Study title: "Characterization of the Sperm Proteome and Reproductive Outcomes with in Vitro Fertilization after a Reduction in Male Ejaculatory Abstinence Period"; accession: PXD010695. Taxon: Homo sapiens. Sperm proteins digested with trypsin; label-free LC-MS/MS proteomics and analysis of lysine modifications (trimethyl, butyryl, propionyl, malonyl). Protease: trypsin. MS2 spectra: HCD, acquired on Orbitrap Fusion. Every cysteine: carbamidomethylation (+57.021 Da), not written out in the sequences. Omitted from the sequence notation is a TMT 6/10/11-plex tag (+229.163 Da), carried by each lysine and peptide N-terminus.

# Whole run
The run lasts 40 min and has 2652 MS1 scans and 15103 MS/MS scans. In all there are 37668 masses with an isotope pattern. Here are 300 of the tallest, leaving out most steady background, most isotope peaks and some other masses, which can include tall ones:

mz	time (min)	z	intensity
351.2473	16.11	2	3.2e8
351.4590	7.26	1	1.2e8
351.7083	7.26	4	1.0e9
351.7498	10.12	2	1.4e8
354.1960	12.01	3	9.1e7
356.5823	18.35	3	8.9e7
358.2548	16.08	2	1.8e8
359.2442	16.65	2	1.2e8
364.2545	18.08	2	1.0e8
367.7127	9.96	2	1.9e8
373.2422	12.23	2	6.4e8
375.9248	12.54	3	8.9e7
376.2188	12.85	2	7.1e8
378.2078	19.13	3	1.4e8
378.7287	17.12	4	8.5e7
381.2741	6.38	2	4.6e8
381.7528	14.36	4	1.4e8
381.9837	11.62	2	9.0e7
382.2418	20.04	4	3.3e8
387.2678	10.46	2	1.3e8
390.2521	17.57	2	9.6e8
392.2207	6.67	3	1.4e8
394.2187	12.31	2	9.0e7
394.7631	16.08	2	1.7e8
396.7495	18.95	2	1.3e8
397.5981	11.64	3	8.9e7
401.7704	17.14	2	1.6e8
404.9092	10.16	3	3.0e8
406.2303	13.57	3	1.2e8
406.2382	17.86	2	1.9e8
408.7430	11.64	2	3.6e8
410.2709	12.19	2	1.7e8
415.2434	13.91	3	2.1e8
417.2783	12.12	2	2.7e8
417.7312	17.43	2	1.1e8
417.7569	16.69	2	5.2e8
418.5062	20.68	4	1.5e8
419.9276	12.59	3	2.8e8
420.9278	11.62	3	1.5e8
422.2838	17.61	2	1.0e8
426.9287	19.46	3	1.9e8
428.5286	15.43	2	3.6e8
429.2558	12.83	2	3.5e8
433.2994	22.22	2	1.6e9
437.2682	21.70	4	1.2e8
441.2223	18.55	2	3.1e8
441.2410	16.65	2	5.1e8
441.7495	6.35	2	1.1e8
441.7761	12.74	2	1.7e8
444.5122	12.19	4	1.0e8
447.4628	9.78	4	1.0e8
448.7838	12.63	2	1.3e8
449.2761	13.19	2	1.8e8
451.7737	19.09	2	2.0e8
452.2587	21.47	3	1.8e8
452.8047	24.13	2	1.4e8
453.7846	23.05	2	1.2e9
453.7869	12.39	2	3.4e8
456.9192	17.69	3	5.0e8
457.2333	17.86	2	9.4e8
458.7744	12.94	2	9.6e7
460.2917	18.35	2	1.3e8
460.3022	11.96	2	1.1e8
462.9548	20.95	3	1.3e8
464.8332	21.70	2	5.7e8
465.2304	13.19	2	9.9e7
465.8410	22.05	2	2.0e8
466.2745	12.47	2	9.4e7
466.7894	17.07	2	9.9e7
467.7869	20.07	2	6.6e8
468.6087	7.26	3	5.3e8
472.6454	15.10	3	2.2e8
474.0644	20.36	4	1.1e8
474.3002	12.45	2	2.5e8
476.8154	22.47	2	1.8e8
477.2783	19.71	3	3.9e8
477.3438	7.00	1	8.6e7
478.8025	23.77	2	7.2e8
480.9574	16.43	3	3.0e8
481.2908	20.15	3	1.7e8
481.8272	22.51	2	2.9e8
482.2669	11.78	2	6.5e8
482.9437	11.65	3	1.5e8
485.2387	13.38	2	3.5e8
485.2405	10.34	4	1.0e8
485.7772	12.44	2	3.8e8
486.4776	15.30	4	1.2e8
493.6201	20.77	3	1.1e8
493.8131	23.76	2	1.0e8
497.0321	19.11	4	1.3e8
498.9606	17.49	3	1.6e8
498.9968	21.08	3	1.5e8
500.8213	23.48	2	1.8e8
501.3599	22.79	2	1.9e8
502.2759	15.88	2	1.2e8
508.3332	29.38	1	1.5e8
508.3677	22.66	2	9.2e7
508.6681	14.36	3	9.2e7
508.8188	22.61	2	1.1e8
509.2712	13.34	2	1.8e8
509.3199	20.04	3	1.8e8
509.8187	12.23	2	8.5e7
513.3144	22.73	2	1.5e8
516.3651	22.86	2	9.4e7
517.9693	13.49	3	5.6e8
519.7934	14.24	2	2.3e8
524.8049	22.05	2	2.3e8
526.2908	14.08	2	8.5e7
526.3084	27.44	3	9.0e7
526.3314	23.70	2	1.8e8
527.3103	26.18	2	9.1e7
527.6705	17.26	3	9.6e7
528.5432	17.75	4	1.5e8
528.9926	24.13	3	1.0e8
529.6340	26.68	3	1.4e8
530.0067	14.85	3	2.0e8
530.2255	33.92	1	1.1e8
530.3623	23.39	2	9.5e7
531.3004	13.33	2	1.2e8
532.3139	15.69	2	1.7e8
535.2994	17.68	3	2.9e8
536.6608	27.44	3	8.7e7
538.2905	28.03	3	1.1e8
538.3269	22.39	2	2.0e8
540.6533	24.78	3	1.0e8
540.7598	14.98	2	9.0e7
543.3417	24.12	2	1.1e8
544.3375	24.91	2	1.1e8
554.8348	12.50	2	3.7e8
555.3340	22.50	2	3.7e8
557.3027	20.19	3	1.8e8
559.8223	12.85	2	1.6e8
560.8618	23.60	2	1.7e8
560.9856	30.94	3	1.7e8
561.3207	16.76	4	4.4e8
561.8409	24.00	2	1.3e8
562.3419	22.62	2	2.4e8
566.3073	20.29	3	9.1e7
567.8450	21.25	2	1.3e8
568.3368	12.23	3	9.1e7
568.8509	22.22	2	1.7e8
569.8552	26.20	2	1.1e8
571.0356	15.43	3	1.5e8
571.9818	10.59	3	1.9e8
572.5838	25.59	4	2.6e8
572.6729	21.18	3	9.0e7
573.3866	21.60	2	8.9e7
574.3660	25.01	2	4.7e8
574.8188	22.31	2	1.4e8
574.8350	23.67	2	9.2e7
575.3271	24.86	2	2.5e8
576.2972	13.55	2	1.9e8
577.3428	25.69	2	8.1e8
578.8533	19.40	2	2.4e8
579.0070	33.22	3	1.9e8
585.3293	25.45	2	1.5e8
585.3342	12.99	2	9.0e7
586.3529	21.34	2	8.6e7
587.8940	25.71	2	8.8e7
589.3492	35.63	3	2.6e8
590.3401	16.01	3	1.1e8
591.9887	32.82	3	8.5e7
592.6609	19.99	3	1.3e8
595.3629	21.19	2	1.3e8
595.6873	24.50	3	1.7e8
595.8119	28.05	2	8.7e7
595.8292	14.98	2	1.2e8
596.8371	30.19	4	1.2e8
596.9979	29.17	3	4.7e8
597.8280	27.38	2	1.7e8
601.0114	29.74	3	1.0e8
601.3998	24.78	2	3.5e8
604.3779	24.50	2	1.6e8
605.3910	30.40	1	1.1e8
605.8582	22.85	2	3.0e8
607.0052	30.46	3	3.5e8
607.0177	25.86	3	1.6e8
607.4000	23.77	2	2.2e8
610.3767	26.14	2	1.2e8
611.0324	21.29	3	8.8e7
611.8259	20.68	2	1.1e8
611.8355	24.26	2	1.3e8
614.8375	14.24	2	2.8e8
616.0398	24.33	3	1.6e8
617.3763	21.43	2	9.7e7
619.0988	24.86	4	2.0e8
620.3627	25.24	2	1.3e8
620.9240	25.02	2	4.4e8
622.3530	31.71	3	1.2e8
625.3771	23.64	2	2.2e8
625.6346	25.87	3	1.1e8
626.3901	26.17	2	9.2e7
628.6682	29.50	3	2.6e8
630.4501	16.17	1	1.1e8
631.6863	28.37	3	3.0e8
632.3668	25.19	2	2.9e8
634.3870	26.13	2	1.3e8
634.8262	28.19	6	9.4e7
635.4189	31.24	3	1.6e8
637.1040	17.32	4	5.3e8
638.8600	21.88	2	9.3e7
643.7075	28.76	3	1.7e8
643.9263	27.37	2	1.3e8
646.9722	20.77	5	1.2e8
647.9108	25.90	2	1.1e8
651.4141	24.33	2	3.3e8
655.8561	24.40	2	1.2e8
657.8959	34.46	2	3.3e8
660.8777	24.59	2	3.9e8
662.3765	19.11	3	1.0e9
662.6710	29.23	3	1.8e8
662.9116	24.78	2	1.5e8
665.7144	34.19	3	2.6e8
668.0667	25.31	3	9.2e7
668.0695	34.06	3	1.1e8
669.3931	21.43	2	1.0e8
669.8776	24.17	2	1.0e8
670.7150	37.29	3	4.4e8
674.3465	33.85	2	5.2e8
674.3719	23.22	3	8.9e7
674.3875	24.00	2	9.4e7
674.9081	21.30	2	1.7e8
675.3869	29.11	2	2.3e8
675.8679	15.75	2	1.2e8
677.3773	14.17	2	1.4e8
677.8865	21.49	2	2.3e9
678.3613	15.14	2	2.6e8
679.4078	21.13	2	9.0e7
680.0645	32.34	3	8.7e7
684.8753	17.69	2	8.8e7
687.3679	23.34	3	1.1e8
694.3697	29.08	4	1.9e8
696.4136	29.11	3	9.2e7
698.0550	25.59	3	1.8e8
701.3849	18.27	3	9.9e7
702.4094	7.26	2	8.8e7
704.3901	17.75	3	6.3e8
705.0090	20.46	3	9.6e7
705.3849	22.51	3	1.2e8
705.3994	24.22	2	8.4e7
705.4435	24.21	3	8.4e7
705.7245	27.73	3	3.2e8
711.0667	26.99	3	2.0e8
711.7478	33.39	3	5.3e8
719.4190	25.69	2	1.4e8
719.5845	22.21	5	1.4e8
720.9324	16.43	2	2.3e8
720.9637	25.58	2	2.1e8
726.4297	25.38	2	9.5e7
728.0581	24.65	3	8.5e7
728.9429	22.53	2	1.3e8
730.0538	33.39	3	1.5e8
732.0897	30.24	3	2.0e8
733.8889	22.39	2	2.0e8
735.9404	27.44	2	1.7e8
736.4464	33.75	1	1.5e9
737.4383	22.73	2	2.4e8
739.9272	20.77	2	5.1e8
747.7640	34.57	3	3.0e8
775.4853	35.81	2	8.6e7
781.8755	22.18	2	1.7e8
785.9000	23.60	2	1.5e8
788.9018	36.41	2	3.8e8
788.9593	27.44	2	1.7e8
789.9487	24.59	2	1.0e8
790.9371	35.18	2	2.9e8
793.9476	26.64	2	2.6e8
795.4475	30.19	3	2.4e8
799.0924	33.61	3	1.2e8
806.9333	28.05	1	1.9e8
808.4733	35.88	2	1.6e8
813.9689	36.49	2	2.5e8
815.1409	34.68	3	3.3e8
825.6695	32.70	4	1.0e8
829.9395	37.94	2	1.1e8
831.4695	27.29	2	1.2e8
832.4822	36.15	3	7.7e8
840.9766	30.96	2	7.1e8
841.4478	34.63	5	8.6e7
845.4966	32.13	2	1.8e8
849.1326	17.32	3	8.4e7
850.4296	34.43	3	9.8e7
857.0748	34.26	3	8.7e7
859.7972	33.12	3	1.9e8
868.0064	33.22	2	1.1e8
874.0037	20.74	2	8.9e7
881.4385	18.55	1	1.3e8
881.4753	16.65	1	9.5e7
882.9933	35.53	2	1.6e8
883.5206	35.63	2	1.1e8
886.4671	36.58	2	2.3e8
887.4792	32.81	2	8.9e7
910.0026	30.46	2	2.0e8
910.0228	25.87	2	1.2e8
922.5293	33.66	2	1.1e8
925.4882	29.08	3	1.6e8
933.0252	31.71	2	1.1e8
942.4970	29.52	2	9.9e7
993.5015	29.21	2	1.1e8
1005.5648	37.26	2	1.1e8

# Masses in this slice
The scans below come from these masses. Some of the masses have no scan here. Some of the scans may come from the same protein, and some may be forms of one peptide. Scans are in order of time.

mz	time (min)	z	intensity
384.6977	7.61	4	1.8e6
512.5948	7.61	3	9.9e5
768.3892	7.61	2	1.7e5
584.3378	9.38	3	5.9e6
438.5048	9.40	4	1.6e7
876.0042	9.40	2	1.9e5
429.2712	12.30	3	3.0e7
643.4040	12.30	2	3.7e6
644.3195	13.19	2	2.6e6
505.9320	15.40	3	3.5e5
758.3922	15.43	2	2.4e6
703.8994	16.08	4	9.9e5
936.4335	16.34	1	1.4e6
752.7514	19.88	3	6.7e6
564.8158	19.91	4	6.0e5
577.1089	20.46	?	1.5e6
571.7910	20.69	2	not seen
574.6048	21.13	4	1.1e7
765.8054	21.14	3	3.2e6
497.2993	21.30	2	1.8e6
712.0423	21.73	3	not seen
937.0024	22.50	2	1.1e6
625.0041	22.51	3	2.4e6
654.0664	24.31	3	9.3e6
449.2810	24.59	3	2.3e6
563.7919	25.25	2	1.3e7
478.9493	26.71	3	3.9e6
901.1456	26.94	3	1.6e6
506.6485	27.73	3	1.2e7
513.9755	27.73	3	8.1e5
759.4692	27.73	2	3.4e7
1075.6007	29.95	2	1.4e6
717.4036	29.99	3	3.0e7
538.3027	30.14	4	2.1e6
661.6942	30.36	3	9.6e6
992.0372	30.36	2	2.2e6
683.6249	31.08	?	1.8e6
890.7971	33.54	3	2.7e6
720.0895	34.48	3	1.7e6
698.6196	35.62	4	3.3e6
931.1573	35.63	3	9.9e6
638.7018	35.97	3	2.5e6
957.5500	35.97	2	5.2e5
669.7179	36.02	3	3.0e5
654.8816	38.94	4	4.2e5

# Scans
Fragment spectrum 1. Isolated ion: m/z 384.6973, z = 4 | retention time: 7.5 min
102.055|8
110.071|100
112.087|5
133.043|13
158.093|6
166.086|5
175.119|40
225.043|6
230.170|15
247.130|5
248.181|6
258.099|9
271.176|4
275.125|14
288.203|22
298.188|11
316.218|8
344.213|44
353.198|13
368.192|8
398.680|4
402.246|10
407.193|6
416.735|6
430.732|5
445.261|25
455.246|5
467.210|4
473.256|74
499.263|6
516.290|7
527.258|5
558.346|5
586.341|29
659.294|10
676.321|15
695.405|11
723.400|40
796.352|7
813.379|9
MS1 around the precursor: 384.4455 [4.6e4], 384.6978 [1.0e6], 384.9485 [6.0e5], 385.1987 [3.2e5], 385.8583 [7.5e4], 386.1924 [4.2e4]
Assignment: NEIHHCNNLR (0.99)
Source protein: Testicular spindle-associated protein SHCBP1L (SHCBP1L, Q9BZQ2)
Fragment matches:
imm. E: 102.06
imm. H: 110.07
imm. R-17: 112.09
imm. C(cam): 133.04
y1-17: 158.09
y1: 175.12
intact tag: 230.17
int HH-28: 247.13
y2-17: 271.18
int HH: 275.13
y2: 288.20
a1: 316.22
b1: 344.21
b4-18(2+): 353.20
y6-17(2+): 398.68
y3: 402.25
y6(2+): 407.19
b5(2+): 430.73
a2: 445.26
b2-18: 455.25
y7-17(2+): 467.21
b2: 473.26
y4-17: 499.26
y4: 516.29
a3: 558.35
b3: 586.34
y5-17: 659.29
y5: 676.32
a4: 695.41
b4: 723.40
y6-17: 796.35
y6: 813.38

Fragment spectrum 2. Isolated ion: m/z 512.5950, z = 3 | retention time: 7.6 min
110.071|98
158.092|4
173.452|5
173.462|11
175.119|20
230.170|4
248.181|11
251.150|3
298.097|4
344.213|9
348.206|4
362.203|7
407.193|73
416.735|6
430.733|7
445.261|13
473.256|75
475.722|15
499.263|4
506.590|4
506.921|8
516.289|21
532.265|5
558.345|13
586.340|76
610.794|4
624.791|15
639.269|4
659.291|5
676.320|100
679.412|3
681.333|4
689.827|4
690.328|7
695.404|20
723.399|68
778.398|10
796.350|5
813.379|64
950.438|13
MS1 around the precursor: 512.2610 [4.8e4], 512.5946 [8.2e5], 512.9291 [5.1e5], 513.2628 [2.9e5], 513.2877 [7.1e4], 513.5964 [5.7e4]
The same neutral mass as scan 1, in a different charge state and at about the same time. Shared peaks include that scan's b3, b4, b5(2+), y1, y4, y5, y6 and y6(2+).
Assignment: NEIHHCNNLR (0.99)
Source protein: Testicular spindle-associated protein SHCBP1L (SHCBP1L, Q9BZQ2)
Fragment matches:
imm. H: 110.07
y1-17: 158.09
y1: 175.12
intact tag: 230.17
int IH: 251.15
int HC: 298.10
b1: 344.21
b4(2+): 362.20
y6(2+): 407.19
b5(2+): 430.73
a2: 445.26
b2: 473.26
y7(2+): 475.72
y4-17: 499.26
prec-18(3+): 506.59
prec-17(3+): 506.92
y4: 516.29
y8(2+): 532.27
a3: 558.35
b3: 586.34
b8(2+): 624.79
y5-17: 659.29
y5: 676.32
b9(2+): 681.33
a4: 695.40
b4: 723.40
y6-17: 796.35
y6: 813.38
y7: 950.44

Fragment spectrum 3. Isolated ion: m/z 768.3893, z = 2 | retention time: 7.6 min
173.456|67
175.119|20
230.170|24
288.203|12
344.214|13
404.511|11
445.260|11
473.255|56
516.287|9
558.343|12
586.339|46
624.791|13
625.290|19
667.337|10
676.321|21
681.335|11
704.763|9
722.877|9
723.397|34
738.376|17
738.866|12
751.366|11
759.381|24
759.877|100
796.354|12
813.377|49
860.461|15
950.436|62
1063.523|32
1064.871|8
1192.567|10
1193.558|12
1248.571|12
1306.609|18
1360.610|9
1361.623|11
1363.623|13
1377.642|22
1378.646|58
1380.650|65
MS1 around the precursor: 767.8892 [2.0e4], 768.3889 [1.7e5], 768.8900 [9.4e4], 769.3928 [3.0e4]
Same neutral mass as scan 2, in a different charge state and at about the same time. The peaks in common include scan 2's b4, b8(2+), b9(2+), y1, y4, y5, y6 and y7.
Assignment: NEIHHCNNLR (0.99)
Source protein: Testicular spindle-associated protein SHCBP1L (SHCBP1L, Q9BZQ2)
Fragment matches:
y1: 175.12
intact tag: 230.17
y2: 288.20
b1: 344.21
a2: 445.26
b2: 473.26
y4: 516.29
a3: 558.34
b3: 586.34
b8(2+): 624.79
b8(2+) M+1: 625.29
y5: 676.32
b9(2+): 681.34
b4: 723.40
prec-18(2+): 759.38
prec-17(2+): 759.88
y6-17: 796.35
y6: 813.38
b5: 860.46
y7: 950.44
y8: 1063.52
y9: 1192.57
b8: 1248.57

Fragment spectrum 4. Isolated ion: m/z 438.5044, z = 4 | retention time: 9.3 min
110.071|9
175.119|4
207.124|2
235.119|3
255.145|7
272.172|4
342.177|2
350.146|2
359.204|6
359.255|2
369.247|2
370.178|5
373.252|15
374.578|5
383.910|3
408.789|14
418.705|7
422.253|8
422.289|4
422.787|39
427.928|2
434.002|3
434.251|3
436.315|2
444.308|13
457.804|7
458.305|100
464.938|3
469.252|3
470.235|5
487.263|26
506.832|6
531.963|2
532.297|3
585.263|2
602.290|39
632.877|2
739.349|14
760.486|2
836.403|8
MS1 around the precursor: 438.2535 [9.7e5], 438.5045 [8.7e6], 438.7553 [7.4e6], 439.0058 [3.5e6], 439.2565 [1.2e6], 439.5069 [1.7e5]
Assignment: KGTVAPHDQSPR (0.99)
Source protein: Sodium/potassium-transporting ATPase subunit alpha-4 (ATP1A4, Q13733)
Fragment matches:
imm. H: 110.07
y1: 175.12
int PH-28: 207.12
int PH: 235.12
y2-17: 255.15
y2: 272.17
y3-17: 342.18
int PHD: 350.15
y3: 359.20
y6(2+): 370.18
b3(2+): 373.25
b7(3+): 383.91
y7(2+): 418.71
b8(3+): 422.25
b4(2+): 422.79
prec-18(4+): 434.00
prec-17(4+): 434.25
b5(2+): 458.31
b9(3+): 464.94
y4-18: 469.25
y4-17: 470.24
y4: 487.26
b6(2+): 506.83
y5-17: 585.26
y5: 602.29
b8(2+): 632.88
y6: 739.35
y7: 836.40

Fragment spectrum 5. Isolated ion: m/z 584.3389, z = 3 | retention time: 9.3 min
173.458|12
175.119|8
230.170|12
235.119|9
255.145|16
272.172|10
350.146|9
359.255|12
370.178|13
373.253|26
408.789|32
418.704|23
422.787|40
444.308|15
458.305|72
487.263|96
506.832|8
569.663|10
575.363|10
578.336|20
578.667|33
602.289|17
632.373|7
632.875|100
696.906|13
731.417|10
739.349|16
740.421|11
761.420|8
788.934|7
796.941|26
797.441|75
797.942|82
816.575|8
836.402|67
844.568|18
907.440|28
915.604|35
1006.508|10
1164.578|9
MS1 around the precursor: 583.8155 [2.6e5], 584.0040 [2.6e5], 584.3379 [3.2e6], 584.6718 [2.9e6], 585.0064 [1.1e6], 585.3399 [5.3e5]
The same neutral mass as scan 4, in a different charge state and at about the same time. The peaks in common include scan 4's y1, y2, y4, y5, y6, y6(2+), y7 and y7(2+).
Assignment: KGTVAPHDQSPR (0.99)
Source protein: Sodium/potassium-transporting ATPase subunit alpha-4 (ATP1A4, Q13733)
Fragment matches:
y1: 175.12
intact tag: 230.17
int PH: 235.12
y2-17: 255.15
y2: 272.17
int PHD: 350.15
y6(2+): 370.18
b3(2+): 373.25
y7(2+): 418.70
b4(2+): 422.79
b5(2+): 458.31
y4: 487.26
b6(2+): 506.83
b7(2+): 575.36
prec-18(3+): 578.34
prec-17(3+): 578.67
y5: 602.29
b8(2+): 632.88
b9(2+): 696.91
b10-18(2+): 731.42
y6: 739.35
b10(2+): 740.42
a4: 816.58
y7: 836.40
b4: 844.57
y8: 907.44
b5: 915.60
y9: 1006.51
y11: 1164.58

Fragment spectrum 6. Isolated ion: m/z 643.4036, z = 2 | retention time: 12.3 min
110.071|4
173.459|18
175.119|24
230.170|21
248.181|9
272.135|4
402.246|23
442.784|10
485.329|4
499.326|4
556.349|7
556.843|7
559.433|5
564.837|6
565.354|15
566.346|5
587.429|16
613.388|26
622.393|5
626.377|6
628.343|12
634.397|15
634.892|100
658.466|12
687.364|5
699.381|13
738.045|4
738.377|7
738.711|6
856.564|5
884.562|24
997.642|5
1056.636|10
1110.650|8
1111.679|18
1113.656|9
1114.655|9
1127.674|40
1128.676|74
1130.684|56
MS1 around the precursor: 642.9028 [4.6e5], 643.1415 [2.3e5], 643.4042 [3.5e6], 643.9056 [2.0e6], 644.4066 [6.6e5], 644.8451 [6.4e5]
Assignment: KAPEINR (0.95)
Source protein: Leucine carboxyl methyltransferase 1 (LCMT1, Q9UIC8)
Fragment matches:
y1: 175.12
intact tag: 230.17
y2-17: 272.14
y3: 402.25
b4(2+): 442.78
b5(2+): 499.33
b6(2+): 556.35
a1: 559.43
b1: 587.43
y5: 628.34
prec-18(2+): 634.40
prec-17(2+): 634.89
b2: 658.47
y6: 699.38
a4: 856.56
b4: 884.56
b5: 997.64
b6: 1111.68

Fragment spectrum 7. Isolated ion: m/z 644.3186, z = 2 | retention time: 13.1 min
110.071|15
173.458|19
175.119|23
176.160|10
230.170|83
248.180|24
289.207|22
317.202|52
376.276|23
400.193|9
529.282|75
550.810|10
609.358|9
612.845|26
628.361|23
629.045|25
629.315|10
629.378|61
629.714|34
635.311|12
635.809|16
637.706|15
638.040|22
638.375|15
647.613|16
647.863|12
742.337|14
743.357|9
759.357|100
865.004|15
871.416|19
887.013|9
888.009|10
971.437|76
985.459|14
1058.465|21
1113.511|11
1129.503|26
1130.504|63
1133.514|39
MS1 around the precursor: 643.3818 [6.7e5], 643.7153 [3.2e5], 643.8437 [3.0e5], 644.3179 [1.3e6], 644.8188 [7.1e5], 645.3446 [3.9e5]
Assignment: SPDNPMNQR (0.98)
Source protein: Coiled-coil domain-containing protein 124 (CCDC124, Q96CT7)
Fragment matches:
y1: 175.12
intact tag: 230.17
a1: 289.21
b1: 317.20
y3-17: 400.19
b3: 529.28
prec-18(2+): 635.31
prec-17(2+): 635.81
y6: 759.36
b6: 871.42
y8: 971.44
b7: 985.46
b8: 1113.51

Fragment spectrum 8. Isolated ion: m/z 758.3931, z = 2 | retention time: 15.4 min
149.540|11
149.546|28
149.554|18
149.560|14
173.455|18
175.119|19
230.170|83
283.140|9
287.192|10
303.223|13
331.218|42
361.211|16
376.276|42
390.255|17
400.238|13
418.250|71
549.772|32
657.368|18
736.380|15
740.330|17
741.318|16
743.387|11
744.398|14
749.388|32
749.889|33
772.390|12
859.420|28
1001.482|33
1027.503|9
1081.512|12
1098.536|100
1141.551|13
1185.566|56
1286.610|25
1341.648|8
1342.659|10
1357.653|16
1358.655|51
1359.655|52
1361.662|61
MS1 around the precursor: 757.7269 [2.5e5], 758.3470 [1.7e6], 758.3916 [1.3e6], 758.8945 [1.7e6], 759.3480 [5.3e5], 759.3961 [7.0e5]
Assignment: TSPPCSPANLSR (0.99)
Source protein: Choline-phosphate cytidylyltransferase A (PCYT1A, P49585)
Fragment matches:
y1: 175.12
intact tag: 230.17
int PAN: 283.14
a1: 303.22
b1: 331.22
a2: 390.26
b2-18: 400.24
b2: 418.25
y10(2+): 549.77
y6: 657.37
y7: 744.40
prec-18(2+): 749.39
prec-18(2+) M+1: 749.89
b5: 772.39
b6: 859.42
y9: 1001.48
b8: 1027.50
y10-17: 1081.51
y10: 1098.54
b9: 1141.55
y11: 1185.57

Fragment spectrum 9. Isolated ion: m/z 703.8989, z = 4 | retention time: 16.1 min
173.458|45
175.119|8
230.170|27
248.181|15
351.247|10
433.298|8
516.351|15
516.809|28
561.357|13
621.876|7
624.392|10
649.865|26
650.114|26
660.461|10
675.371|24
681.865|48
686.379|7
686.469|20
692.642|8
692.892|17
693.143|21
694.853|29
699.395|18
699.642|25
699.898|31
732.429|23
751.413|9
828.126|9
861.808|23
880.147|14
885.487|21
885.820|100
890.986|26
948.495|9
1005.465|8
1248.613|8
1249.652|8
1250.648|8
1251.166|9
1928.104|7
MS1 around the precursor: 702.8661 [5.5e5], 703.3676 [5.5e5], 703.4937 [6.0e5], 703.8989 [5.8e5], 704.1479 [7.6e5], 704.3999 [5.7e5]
Assignment: TTQKDTTDSESELKQGK (0.99)
Source protein: Cylicin-2 (CYLC2, Q14093)
Fragment matches:
intact tag: 230.17
y2: 433.30
y5(2+): 516.35
b5(2+): 516.81
y3: 561.36
y7(2+): 624.39
b8(2+): 675.37
prec-18(4+): 699.40
prec-17(4+): 699.64
prec-17(4+) M+1: 699.90
y9(2+): 732.43
b14(3+): 751.41
y16(3+): 828.13
y12(2+): 890.99
y13(2+): 948.50

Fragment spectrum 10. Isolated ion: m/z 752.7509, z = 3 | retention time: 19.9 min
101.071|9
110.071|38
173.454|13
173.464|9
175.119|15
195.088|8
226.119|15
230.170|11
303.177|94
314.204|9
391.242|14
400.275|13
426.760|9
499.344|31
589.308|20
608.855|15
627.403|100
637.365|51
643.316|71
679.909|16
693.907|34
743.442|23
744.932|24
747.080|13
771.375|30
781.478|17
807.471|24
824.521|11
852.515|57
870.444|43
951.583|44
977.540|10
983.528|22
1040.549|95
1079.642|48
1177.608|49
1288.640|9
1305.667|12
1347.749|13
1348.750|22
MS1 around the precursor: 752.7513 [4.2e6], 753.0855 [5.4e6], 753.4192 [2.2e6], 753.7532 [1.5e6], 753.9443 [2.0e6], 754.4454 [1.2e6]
Assignment: GLVQPGAVQHGLVQPGADQR (0.99)
Source protein: Glutamine-rich protein 2 (QRICH2, Q9H0J4)
Fragment matches:
imm. Q: 101.07
imm. H: 110.07
y1: 175.12
int HG: 195.09
int QP: 226.12
intact tag: 230.17
y2: 303.18
b2: 400.28
b3: 499.34
y11(2+): 589.31
b10(2+): 608.86
b4: 627.40
b11(2+): 637.37
y6: 643.32
b12(2+): 693.91
b13(2+): 743.44
prec-17(3+): 747.08
y7: 771.38
b6: 781.48
b14(2+): 807.47
a7: 824.52
b7: 852.52
y8: 870.44
b8: 951.58
b18(2+): 977.54
y9: 983.53
y10: 1040.55
b9: 1079.64
y11: 1177.61
y12-17: 1288.64
y12: 1305.67

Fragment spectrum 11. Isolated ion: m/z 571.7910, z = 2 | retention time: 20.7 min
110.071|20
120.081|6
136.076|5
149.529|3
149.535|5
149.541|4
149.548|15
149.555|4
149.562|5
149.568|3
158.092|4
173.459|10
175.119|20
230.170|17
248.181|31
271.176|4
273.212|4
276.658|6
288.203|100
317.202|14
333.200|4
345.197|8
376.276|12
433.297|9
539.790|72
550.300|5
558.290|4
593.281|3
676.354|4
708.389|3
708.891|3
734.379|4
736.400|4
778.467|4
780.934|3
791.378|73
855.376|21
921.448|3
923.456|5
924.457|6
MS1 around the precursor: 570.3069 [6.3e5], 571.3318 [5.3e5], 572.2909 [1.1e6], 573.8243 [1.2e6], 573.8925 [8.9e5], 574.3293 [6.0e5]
Assignment: DM[Oxidation]TFDLR (0.95)
Source protein: Prostate and testis expressed protein 3 (PATE3, B3GLJ2)
Fragment matches:
imm. F: 120.08
y1-17: 158.09
y1: 175.12
intact tag: 230.17
y2-17: 271.18
y2: 288.20
a1: 317.20
b1: 345.20
prec-64(2+): 539.79
y4: 550.30
b3: 593.28
b4-64: 676.35
y6-64: 734.38
b5-64: 791.38
b5: 855.38

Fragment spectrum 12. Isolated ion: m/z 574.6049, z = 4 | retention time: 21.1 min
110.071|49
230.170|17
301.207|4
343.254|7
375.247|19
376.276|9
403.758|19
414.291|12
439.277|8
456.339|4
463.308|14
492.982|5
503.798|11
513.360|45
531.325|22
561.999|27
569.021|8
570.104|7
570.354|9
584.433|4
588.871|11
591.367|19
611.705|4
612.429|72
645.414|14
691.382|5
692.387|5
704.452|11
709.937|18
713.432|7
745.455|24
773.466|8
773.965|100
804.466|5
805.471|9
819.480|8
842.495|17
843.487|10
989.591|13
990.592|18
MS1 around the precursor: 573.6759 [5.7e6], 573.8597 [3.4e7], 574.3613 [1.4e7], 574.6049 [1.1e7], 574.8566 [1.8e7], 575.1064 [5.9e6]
Assignment: AIVVHGAELKDIQSK (0.99)
Source protein: Sodium/potassium-transporting ATPase subunit alpha-4 (ATP1A4, Q13733)
Fragment matches:
imm. H: 110.07
intact tag: 230.17
b1: 301.21
b5(2+): 375.25
y1: 376.28
b6(2+): 403.76
b2: 414.29
b7(2+): 439.28
y2: 463.31
b10(3+): 492.98
b8(2+): 503.80
b3: 513.36
b11(3+): 531.33
y11(3+): 562.00
b12(3+): 569.02
prec-18(4+): 570.10
prec-17(4+): 570.35
a4: 584.43
y6(2+): 588.87
y3: 591.37
b13(3+): 611.71
b4: 612.43
y7(2+): 645.41
y4: 704.45
y8(2+): 709.94
y9(2+): 745.46
y10(2+): 773.97
y5: 819.48
y11(2+): 842.50
y14-17(2+): 989.59

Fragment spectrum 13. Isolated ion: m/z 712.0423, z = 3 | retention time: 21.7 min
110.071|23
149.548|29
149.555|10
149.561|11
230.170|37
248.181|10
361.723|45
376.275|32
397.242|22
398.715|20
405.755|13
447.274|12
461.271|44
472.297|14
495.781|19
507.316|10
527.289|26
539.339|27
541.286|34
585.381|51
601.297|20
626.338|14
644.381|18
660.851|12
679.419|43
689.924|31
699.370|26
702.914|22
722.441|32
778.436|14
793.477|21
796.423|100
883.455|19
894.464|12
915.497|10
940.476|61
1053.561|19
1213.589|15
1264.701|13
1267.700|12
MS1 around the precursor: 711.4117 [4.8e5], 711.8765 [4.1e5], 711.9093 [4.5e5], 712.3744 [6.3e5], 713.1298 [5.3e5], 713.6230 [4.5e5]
Assignment: ELLHAQCLGSPCYK (0.99)
Source protein: Glutamine-rich protein 2 (QRICH2, Q9H0J4)
Fragment matches:
imm. H: 110.07
intact tag: 230.17
b4(2+): 361.72
y1: 376.28
b5(2+): 397.24
y4(2+): 398.72
b6(2+): 461.27
b2: 472.30
y7(2+): 527.29
y2: 539.34
b7(2+): 541.29
b3: 585.38
b9(2+): 626.34
b10-18(2+): 660.85
y3: 699.37
b4: 722.44
b5: 793.48
y4: 796.42
y5: 883.46
y6: 940.48
y7: 1053.56
y8: 1213.59

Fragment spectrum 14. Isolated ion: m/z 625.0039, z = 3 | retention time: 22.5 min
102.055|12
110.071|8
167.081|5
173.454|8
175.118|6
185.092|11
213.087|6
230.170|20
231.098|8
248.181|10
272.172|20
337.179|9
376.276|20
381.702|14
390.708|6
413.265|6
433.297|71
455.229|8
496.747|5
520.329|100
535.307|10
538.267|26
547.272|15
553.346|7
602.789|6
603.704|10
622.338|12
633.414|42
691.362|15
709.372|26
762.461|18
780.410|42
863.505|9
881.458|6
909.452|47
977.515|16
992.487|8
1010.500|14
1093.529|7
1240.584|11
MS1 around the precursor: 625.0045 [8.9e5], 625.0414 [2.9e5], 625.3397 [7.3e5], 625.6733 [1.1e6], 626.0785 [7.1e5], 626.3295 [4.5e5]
Assignment: SAFSSAETTELSGK (0.99)
Source protein: Dehydrogenase/reductase SDR family member 1 (DHRS1, Q96LJ7)
Fragment matches:
imm. E: 102.06
int ET-18: 213.09
intact tag: 230.17
int ET: 231.10
y1: 376.28
y2: 433.30
y3: 520.33
b3: 535.31
b4: 622.34
y4: 633.41
b5-18: 691.36
b5: 709.37
y5: 762.46
b6: 780.41
y6: 863.51
a7: 881.46
b7: 909.45
b8-18: 992.49
b8: 1010.50
b9-18: 1093.53
b10: 1240.58

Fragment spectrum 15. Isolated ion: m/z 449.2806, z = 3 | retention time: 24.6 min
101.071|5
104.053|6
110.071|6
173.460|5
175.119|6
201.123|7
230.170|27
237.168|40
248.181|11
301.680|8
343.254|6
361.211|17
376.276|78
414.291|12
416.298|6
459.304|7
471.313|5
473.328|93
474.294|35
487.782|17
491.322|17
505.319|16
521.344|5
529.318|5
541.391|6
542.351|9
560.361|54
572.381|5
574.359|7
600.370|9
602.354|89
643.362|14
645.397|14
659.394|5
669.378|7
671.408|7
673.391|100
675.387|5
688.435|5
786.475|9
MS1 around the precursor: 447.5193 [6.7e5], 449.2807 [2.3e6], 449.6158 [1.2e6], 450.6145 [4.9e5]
Assignment: MLQAISPK (0.80); or MLQALSPK (0.20)
These differ only by I and L, which have the same mass.
Source protein: Choline-phosphate cytidylyltransferase A (PCYT1A, P49585) (or a close relative)
Fragment matches (first sequence):
imm. Q: 101.07
imm. M: 104.05
int IS: 201.12
intact tag: 230.17
y2(2+): 237.17
b1: 361.21
y1: 376.28
y2: 473.33
b2: 474.29
y3-18: 542.35
y3: 560.36
a3: 574.36
b3: 602.35
a4: 645.40
b4: 673.39
b5: 786.48

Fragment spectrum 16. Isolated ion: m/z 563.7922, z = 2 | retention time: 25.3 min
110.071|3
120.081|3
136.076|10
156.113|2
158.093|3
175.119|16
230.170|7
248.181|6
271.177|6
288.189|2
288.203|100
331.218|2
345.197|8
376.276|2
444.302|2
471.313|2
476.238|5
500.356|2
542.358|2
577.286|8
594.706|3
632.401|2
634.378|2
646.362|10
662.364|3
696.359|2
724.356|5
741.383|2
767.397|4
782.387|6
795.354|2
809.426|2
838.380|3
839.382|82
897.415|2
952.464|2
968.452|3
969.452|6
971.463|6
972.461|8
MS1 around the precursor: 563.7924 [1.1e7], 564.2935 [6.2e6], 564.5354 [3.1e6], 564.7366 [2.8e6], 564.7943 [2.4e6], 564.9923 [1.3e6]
Against scan 11, this peptide measures about 16.00 Da lighter. The peaks in common include scan 11's b1, y1 and y2. Shifted by that mass: that scan's b3 to 577.29, b5 to 839.38.
Assignment: DMTFDLR (0.99)
Source protein: Prostate and testis expressed protein 3 (PATE3, B3GLJ2)
Fragment matches:
imm. F: 120.08
y1-17: 158.09
y1: 175.12
intact tag: 230.17
y2-17: 271.18
y2: 288.20
b1: 345.20
b2: 476.24
b3: 577.29
a4: 696.36
b4: 724.36
y6: 782.39
b5: 839.38
b6: 952.46

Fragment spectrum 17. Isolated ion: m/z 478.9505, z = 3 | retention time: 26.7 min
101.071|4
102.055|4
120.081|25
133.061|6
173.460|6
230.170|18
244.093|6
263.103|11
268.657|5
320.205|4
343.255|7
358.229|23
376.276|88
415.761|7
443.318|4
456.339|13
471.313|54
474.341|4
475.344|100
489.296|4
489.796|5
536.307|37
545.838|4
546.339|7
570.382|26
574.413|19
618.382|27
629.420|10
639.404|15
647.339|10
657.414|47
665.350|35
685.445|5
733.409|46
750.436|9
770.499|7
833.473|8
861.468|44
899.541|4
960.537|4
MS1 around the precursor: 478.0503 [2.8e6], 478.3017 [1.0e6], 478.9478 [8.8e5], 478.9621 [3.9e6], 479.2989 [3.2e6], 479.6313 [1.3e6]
Assignment: LLNSLECK (0.99)
Source protein: Isoform 2 of Armadillo repeat-containing protein 12 (ARMC12, Q5T9G4-2) (or a close relative)
Fragment matches:
imm. E: 102.06
intact tag: 230.17
y2(2+): 268.66
b1: 343.26
y1: 376.28
b2: 456.34
y2: 536.31
b3: 570.38
a4: 629.42
b4-18: 639.40
y3-18: 647.34
b4: 657.41
y3: 665.35
b5: 770.50
b6: 899.54

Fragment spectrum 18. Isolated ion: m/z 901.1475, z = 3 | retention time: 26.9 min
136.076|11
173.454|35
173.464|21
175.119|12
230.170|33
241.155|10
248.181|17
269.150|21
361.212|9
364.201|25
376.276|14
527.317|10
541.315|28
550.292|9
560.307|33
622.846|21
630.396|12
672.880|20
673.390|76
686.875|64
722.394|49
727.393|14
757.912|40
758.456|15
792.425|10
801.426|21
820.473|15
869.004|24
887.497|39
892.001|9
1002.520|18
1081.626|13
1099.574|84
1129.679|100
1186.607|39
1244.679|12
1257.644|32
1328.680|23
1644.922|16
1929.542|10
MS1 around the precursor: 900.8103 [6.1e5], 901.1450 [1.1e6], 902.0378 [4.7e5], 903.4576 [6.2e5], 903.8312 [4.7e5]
Assignment: no confident match

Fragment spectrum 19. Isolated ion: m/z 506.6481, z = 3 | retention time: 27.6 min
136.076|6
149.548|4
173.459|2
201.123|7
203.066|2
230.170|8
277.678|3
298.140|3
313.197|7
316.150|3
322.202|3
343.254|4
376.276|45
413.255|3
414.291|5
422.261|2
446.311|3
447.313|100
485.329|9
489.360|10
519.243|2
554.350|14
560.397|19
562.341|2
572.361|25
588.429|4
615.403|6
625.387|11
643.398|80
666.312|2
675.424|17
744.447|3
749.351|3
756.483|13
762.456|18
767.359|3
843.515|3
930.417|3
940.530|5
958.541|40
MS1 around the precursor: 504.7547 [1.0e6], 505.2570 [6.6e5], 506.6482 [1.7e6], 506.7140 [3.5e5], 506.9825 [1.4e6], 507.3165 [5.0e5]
Assignment: IAASALSDIAK (0.99)
Source protein: Sperm-associated antigen 6 (SPAG6, O75602)
Fragment matches:
int LS: 201.12
int SD: 203.07
intact tag: 230.17
int LSD-18: 298.14
int LSD: 316.15
b1: 343.25
y1: 376.28
b2: 414.29
y2: 447.31
b3: 485.33
b4-18: 554.35
y3: 560.40
b4: 572.36
a5: 615.40
b5-18: 625.39
b5: 643.40
y4: 675.42
y5-18: 744.45
b6: 756.48
y5: 762.46
b7: 843.52
b8-18: 940.53
b8: 958.54

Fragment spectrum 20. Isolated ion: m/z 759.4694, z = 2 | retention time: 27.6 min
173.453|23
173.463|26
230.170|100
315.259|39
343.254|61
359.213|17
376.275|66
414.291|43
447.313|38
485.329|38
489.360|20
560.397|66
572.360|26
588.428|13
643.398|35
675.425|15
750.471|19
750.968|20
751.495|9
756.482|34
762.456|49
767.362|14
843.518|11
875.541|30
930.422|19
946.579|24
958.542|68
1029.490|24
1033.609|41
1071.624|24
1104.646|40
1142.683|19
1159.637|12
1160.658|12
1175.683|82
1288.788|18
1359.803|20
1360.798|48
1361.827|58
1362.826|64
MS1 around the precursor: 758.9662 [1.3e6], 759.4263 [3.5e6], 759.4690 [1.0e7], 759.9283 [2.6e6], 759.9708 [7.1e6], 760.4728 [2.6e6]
Same neutral mass as scan 19, at another charge and at about the same time. Shared peaks include scan 19's b6, b7, b8, y1, y2, y3, y4 and y5.
Assignment: IAASALSDIAK (0.99)
Source protein: Sperm-associated antigen 6 (SPAG6, O75602)
Fragment matches:
intact tag: 230.17
a1: 315.26
b1: 343.25
y1: 376.28
b2: 414.29
y2: 447.31
b3: 485.33
y3: 560.40
b4: 572.36
b5: 643.40
y4: 675.43
prec-18(2+): 750.47
prec-18(2+) M+1: 750.97
b6: 756.48
y5: 762.46
b7: 843.52
y6: 875.54
y7: 946.58
b8: 958.54
y8: 1033.61
b9: 1071.62
y9: 1104.65
y10: 1175.68
Probable co-eluting peptide: ECFTYVLK, 2+, precursor 759.42. Ions: y2 489.36, y3 588.43, y4 751.50, b4 767.36, b5 930.42, b6 1029.49, y7 1159.64

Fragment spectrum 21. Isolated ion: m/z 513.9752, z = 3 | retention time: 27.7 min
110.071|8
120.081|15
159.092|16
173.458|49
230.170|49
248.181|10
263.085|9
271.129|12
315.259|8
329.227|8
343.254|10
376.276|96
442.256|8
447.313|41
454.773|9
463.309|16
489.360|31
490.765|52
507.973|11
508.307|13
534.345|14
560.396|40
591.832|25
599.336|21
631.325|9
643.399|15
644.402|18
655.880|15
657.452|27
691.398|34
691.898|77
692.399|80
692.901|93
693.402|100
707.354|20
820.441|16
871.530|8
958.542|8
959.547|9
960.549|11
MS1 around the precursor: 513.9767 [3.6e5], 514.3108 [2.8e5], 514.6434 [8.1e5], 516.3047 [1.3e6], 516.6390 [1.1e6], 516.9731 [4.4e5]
Relative to scan 20, this peptide measures about 21.98 Da heavier. The peaks in common include that scan's b1, b5, y1, y2 and y3.
Assignment: IAASALSDIAK with a sodium ion in place of a proton (+21.982 Da) (unlocalised) (0.90)
Source protein: Sperm-associated antigen 6 (SPAG6, O75602)
Fragment matches:
intact tag: 230.17
a1: 315.26
b1: 343.25
y1: 376.28
y2: 447.31
prec-18(3+): 507.97
prec-18(3+) M+1: 508.31
y3: 560.40
y10(2+): 599.34
b5: 643.40

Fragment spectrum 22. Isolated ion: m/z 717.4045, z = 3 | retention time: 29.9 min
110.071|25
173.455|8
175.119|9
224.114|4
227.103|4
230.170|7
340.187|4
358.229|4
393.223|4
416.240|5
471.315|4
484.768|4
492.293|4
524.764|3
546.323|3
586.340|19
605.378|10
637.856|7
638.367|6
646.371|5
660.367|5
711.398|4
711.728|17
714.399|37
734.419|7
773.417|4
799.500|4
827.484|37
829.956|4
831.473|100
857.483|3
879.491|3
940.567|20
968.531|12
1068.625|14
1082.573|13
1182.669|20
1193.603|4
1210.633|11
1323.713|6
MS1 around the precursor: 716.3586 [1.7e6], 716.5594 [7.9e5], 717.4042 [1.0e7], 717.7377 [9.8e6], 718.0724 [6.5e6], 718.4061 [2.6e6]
Assignment: QLDQILQNHPEIVFAR (0.99)
Source protein: Sodium/potassium-transporting ATPase subunit alpha-4 (ATP1A4, Q13733)
Fragment matches:
imm. H: 110.07
y1: 175.12
int PE: 227.10
intact tag: 230.17
int PEI: 340.19
b1: 358.23
y3: 393.22
y7(2+): 416.24
b2: 471.32
y8(2+): 484.77
y4: 492.29
b3: 586.34
y5: 605.38
b9(2+): 660.37
prec-18(3+): 711.40
prec-17(3+): 711.73
b4: 714.40
y6: 734.42
b11(2+): 773.42
b5: 827.48
b12(2+): 829.96
y7: 831.47
b13(2+): 879.49
b6: 940.57
y8: 968.53
b7: 1068.63
y9: 1082.57
b8: 1182.67
y10-17: 1193.60
y10: 1210.63
y11: 1323.71

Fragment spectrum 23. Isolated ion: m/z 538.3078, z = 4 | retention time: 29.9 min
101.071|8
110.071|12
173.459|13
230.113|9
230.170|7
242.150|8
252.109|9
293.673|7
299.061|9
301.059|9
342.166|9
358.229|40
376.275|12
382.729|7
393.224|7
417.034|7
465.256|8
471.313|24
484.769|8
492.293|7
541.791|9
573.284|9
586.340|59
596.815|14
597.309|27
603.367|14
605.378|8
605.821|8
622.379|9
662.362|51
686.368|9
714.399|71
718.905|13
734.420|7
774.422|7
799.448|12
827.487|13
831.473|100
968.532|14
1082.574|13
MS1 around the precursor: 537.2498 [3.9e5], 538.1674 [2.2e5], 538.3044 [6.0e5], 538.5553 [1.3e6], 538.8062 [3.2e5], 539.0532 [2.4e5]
The same neutral mass as scan 22, at another charge and at about the same time. Recurring here: that scan's y3, y4, y5, y6, y7, y8, y8(2+) and y9.
Assignment: QLDQILQNHPEIVFAR (0.90)
Source protein: Sodium/potassium-transporting ATPase subunit alpha-4 (ATP1A4, Q13733)
Fragment matches:
imm. Q: 101.07
imm. H: 110.07
intact tag: 230.17
int QI: 242.15
int NH: 252.11
b1: 358.23
y3: 393.22
b2: 471.31
y8(2+): 484.77
y4: 492.29
y9(2+): 541.79
b3: 586.34
y10-18(2+): 596.82
y10-17(2+): 597.31
y5: 605.38
y10(2+): 605.82
y11(2+): 662.36
b4: 714.40
y12(2+): 718.91
y6: 734.42
y13-17(2+): 774.42
b5: 827.49
y7: 831.47
y8: 968.53
y9: 1082.57

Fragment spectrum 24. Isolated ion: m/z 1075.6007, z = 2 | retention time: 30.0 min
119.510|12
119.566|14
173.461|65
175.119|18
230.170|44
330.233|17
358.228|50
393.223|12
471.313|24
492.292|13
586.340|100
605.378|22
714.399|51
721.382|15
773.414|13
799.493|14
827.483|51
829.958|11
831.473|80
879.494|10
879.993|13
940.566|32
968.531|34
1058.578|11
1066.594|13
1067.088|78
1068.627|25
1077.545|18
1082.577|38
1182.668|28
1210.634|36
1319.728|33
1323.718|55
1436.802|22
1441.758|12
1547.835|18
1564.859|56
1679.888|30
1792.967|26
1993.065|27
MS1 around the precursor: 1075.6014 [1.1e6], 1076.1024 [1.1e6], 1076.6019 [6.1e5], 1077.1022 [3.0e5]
The same neutral mass as scan 22, at another charge and at about the same time. Shared peaks include that scan's y3, y4, y5, y7, y8, y9, y10 and y11.
Assignment: QLDQILQNHPEIVFAR (0.99)
Source protein: Sodium/potassium-transporting ATPase subunit alpha-4 (ATP1A4, Q13733)
Fragment matches:
y1: 175.12
intact tag: 230.17
a1: 330.23
b1: 358.23
y3: 393.22
b2: 471.31
y4: 492.29
b3: 586.34
y5: 605.38
b4: 714.40
b11(2+): 773.41
a5: 799.49
b5: 827.48
b12(2+): 829.96
y7: 831.47
b13(2+): 879.49
b13(2+) M+1: 879.99
b6: 940.57
y8: 968.53
prec-18(2+): 1066.59
prec-17(2+): 1067.09
b7: 1068.63
y9: 1082.58
b8: 1182.67
y10: 1210.63
b9: 1319.73
y11: 1323.72
y12: 1436.80
y13-17: 1547.84
y13: 1564.86
y14: 1679.89
y15: 1792.97

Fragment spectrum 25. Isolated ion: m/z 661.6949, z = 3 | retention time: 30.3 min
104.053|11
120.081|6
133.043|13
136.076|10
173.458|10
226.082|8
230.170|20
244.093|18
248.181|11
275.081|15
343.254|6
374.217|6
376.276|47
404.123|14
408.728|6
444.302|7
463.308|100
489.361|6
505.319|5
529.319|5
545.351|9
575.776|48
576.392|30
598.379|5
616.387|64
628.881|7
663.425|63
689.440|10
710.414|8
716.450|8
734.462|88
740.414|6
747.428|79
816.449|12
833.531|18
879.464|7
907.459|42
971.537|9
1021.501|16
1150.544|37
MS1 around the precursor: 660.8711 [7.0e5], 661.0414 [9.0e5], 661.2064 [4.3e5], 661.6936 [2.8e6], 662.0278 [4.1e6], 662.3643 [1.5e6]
Assignment: LTTAMCNEVASLSK (0.99)
Source protein: Protein NOXP20 (FAM114A1, Q8IWE2)
Fragment matches:
imm. M: 104.05
imm. C(cam): 133.04
int NE-18: 226.08
intact tag: 230.17
int NE: 244.09
int CN: 275.08
b1: 343.25
y1: 376.28
int CNE: 404.12
b2: 444.30
y2: 463.31
b3: 545.35
y3: 576.39
b4-18: 598.38
b4: 616.39
y4: 663.43
y5-18: 716.45
y5: 734.46
b5: 747.43
y6: 833.53
a6: 879.46
b6: 907.46
b7: 1021.50
b8: 1150.54

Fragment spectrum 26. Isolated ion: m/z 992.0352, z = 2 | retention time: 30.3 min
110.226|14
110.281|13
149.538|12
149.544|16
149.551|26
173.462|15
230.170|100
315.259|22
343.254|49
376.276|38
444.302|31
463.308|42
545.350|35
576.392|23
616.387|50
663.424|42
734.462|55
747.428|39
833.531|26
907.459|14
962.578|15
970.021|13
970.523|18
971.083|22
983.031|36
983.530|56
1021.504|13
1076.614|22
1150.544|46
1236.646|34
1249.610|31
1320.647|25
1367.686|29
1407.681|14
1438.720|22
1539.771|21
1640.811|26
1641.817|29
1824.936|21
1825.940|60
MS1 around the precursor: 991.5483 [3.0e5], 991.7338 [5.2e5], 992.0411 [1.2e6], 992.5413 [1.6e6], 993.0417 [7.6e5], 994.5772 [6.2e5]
The same neutral mass as scan 25, at another charge and at about the same time. Shared peaks include scan 25's b7, b8, y1, y2, y3, y4, y5 and y6.
Assignment: LTTAMCNEVASLSK (0.99)
Source protein: Protein NOXP20 (FAM114A1, Q8IWE2)
Fragment matches:
intact tag: 230.17
a1: 315.26
b1: 343.25
y1: 376.28
b2: 444.30
y2: 463.31
b3: 545.35
y3: 576.39
b4: 616.39
y4: 663.42
y5: 734.46
b5: 747.43
y6: 833.53
b6: 907.46
y7: 962.58
prec-18(2+): 983.03
prec-17(2+): 983.53
b7: 1021.50
y8: 1076.61
b8: 1150.54
y9: 1236.65
b9: 1249.61
b10: 1320.65
y10: 1367.69
b11: 1407.68
y11: 1438.72
y12: 1539.77
y13: 1640.81
y13 M+1: 1641.82

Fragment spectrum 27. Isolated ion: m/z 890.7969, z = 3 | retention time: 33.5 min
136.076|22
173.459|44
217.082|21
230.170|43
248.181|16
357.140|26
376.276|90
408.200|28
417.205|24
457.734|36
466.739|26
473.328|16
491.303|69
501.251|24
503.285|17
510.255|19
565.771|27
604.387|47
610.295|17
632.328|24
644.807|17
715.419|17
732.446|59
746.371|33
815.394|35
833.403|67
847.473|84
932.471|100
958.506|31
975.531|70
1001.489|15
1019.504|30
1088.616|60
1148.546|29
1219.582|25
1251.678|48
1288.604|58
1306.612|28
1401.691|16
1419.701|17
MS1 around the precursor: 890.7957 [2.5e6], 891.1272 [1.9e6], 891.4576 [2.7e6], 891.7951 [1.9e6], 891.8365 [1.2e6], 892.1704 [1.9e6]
Assignment: AAMENSVSEASLYLQDQLDK (0.99)
Source protein: Glutamine-rich protein 2 (QRICH2, Q9H0J4)
Fragment matches:
imm. Y: 136.08
int SE: 217.08
intact tag: 230.17
y1: 376.28
y2: 491.30
b3: 503.29
y3: 604.39
b4: 632.33
y4-17: 715.42
y4: 732.45
b5: 746.37
b6-18: 815.39
b6: 833.40
y5: 847.47
b7: 932.47
y6-17: 958.51
y6: 975.53
b8-18: 1001.49
b8: 1019.50
y7: 1088.62
b9: 1148.55
b10: 1219.58
y8: 1251.68
b11-18: 1288.60
b11: 1306.61
b12-18: 1401.69
b12: 1419.70

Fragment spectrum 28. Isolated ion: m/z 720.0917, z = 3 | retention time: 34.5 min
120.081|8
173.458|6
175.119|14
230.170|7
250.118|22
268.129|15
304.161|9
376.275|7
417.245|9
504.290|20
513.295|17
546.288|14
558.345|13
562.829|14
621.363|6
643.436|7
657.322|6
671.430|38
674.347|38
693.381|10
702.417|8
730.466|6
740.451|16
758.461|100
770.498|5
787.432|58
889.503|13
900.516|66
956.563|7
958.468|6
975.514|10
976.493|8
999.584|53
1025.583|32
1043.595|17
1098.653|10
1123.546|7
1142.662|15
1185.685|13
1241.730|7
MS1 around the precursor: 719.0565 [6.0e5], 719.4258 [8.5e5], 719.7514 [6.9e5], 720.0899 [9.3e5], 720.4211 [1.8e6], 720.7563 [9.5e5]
Assignment: IDGLRPGMVYVVQVRAR (0.30); or NILLSIGELPQEMNK at M+1 (0.20)
The fragments do not clearly separate these candidates.
Fragment matches (first sequence):
y1: 175.12
intact tag: 230.17

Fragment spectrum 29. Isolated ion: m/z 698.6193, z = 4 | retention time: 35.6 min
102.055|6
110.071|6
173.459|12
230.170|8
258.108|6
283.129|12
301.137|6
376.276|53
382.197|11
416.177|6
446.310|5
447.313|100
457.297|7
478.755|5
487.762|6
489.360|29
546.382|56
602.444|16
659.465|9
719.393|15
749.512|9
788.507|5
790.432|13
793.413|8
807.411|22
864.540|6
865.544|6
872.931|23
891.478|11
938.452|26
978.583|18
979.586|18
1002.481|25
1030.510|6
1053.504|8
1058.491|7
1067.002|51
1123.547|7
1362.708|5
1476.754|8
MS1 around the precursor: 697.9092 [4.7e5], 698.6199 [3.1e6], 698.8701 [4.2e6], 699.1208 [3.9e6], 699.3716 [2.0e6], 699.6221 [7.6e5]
Assignment: VQFDATTEQLNHMMQELVAK (0.99)
Source protein: Glutamine-rich protein 2 (QRICH2, Q9H0J4)
Fragment matches:
imm. E: 102.06
imm. H: 110.07
intact tag: 230.17
int EQ: 258.11
y1: 376.28
y2: 447.31
b2: 457.30
y3: 546.38
y4: 659.47
b4: 719.39
y5: 788.51
b5: 790.43
b12(2+): 807.41
b13(2+): 872.93
b6: 891.48
b14(2+): 938.45
b15(2+): 1002.48
b16-17(2+): 1058.49
b16(2+): 1067.00
b17(2+): 1123.55
b10: 1362.71
b11: 1476.75

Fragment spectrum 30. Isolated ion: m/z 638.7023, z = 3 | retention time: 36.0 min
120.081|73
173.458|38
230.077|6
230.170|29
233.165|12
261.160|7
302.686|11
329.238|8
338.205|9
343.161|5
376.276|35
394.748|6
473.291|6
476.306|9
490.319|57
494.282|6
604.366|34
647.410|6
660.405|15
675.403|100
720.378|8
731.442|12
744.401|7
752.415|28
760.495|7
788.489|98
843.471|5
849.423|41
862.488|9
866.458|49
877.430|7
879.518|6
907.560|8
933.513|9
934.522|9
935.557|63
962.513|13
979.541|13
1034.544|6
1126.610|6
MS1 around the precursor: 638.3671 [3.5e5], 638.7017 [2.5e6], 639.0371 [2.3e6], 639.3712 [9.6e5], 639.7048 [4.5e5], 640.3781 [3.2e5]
Assignment: VFQALFLNDFNK (0.99)
Source protein: SET domain-containing protein 9 (SETD9, Q8NE22)
Fragment matches:
imm. F: 120.08
int ND: 230.08
intact tag: 230.17
int LF-28: 233.17
int LF: 261.16
b1: 329.24
int LND: 343.16
y1: 376.28
y2-17: 473.29
b2: 476.31
y2: 490.32
b3: 604.37
a4: 647.41
b4: 675.40
y4: 752.42
a5: 760.50
b5: 788.49
y5-17: 849.42
y5: 866.46
a6: 907.56
b6: 935.56
y6-17: 962.51
y6: 979.54
y7: 1126.61

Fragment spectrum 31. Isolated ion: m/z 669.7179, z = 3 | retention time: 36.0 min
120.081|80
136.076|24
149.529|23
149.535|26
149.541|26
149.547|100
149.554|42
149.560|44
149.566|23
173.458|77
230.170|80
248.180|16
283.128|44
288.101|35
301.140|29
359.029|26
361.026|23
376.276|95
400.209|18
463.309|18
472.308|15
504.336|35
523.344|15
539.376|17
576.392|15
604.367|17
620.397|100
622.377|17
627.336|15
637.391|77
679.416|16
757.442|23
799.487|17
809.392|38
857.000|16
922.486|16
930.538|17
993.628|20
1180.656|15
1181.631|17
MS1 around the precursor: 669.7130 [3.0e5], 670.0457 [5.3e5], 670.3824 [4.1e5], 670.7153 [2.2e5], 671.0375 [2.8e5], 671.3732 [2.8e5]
Assignment: none found

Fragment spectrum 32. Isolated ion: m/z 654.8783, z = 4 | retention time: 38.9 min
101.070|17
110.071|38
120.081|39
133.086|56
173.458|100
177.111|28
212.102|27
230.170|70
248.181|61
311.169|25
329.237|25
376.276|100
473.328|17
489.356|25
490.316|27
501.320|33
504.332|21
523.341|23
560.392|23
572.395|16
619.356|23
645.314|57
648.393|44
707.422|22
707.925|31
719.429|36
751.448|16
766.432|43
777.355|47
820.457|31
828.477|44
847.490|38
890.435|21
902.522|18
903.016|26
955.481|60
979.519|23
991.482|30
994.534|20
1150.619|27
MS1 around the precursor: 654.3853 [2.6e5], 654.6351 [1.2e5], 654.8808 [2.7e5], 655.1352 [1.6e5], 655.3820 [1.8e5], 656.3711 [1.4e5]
Assignment: none found

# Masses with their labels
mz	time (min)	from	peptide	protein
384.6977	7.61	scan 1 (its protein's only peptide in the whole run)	NEIHHCNNLR	SHCBP1L (rests on one peptide)
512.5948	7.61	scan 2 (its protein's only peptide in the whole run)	NEIHHCNNLR	SHCBP1L (rests on one peptide)
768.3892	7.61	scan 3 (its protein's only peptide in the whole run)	NEIHHCNNLR	SHCBP1L (rests on one peptide)
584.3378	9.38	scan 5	KGTVAPHDQSPR	ATP1A4
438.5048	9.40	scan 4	KGTVAPHDQSPR	ATP1A4
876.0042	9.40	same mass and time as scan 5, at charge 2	KGTVAPHDQSPR	ATP1A4
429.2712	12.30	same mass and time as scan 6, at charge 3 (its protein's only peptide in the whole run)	KAPEINR	LCMT1 (rests on one peptide)
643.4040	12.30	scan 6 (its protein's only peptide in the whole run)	KAPEINR	LCMT1 (rests on one peptide)
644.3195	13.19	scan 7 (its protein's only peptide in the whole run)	SPDNPMNQR	CCDC124 (rests on one peptide)
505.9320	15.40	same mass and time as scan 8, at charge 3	TSPPCSPANLSR	PCYT1A
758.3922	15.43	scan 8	TSPPCSPANLSR	PCYT1A
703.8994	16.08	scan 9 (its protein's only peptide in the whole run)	TTQKDTTDSESELKQGK	CYLC2 (rests on one peptide)
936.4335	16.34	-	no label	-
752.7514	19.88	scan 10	GLVQPGAVQHGLVQPGADQR	QRICH2
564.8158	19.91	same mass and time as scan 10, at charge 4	GLVQPGAVQHGLVQPGADQR	QRICH2
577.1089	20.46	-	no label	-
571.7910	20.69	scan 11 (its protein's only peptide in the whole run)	DM[Oxidation]TFDLR	PATE3 (rests on one peptide)
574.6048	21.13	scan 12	AIVVHGAELKDIQSK	ATP1A4
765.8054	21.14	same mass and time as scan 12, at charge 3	AIVVHGAELKDIQSK	ATP1A4
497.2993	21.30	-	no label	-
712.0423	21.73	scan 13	ELLHAQCLGSPCYK	QRICH2
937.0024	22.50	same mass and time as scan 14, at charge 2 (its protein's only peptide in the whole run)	SAFSSAETTELSGK	DHRS1 (rests on one peptide)
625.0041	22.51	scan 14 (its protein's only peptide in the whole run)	SAFSSAETTELSGK	DHRS1 (rests on one peptide)
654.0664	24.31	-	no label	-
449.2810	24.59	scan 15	MLQAISPK (I or L uncertain)	PCYT1A (or a close relative)
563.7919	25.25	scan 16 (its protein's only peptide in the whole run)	DMTFDLR	PATE3 (rests on one peptide)
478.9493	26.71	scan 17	LLNSLECK	ARMC12 (or a close relative)
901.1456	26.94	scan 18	no label	-
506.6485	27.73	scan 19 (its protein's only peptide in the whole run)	IAASALSDIAK	SPAG6 (rests on one peptide)
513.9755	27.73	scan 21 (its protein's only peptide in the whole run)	IAASALSDIAK with a sodium ion in place of a proton (+21.982 Da) (unlocalised)	SPAG6 (rests on one peptide)
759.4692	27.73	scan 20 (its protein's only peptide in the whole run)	IAASALSDIAK	SPAG6 (rests on one peptide)
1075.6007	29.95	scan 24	QLDQILQNHPEIVFAR	ATP1A4
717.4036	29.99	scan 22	QLDQILQNHPEIVFAR	ATP1A4
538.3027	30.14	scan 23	QLDQILQNHPEIVFAR	ATP1A4
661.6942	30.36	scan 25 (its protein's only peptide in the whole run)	LTTAMCNEVASLSK	FAM114A1 (rests on one peptide)
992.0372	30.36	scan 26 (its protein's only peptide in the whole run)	LTTAMCNEVASLSK	FAM114A1 (rests on one peptide)
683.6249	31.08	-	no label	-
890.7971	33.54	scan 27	AAMENSVSEASLYLQDQLDK	QRICH2
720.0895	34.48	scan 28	IDGLRPGMVYVVQVRAR (only a guess)	-
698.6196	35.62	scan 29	VQFDATTEQLNHMMQELVAK	QRICH2
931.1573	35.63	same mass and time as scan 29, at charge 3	VQFDATTEQLNHMMQELVAK	QRICH2
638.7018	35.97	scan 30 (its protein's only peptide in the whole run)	VFQALFLNDFNK	SETD9 (rests on one peptide)
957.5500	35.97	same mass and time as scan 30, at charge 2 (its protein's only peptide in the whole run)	VFQALFLNDFNK	SETD9 (rests on one peptide)
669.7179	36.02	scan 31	no label	-
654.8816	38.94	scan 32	no label	-

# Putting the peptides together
- Scans 4, 5, 12, 22, 23 and 24: 3 peptides of Sodium/potassium-transporting ATPase subunit alpha-4 (ATP1A4, Q13733). These scans cover residues 7-18 and 668-698 of its 1029 residues.
- Scans 8 and 15: 2 peptides of Choline-phosphate cytidylyltransferase A (PCYT1A, P49585). These scans cover residues 310-317 and 342-353 of its 367 residues. 1 of the peptides could also come from a close relative.
- Scans 10, 13, 27 and 29: 4 peptides of Glutamine-rich protein 2 (QRICH2, Q9H0J4). These scans cover residues 674-693, 1155-1174, 1335-1354 and 1526-1539 of its 1663 residues.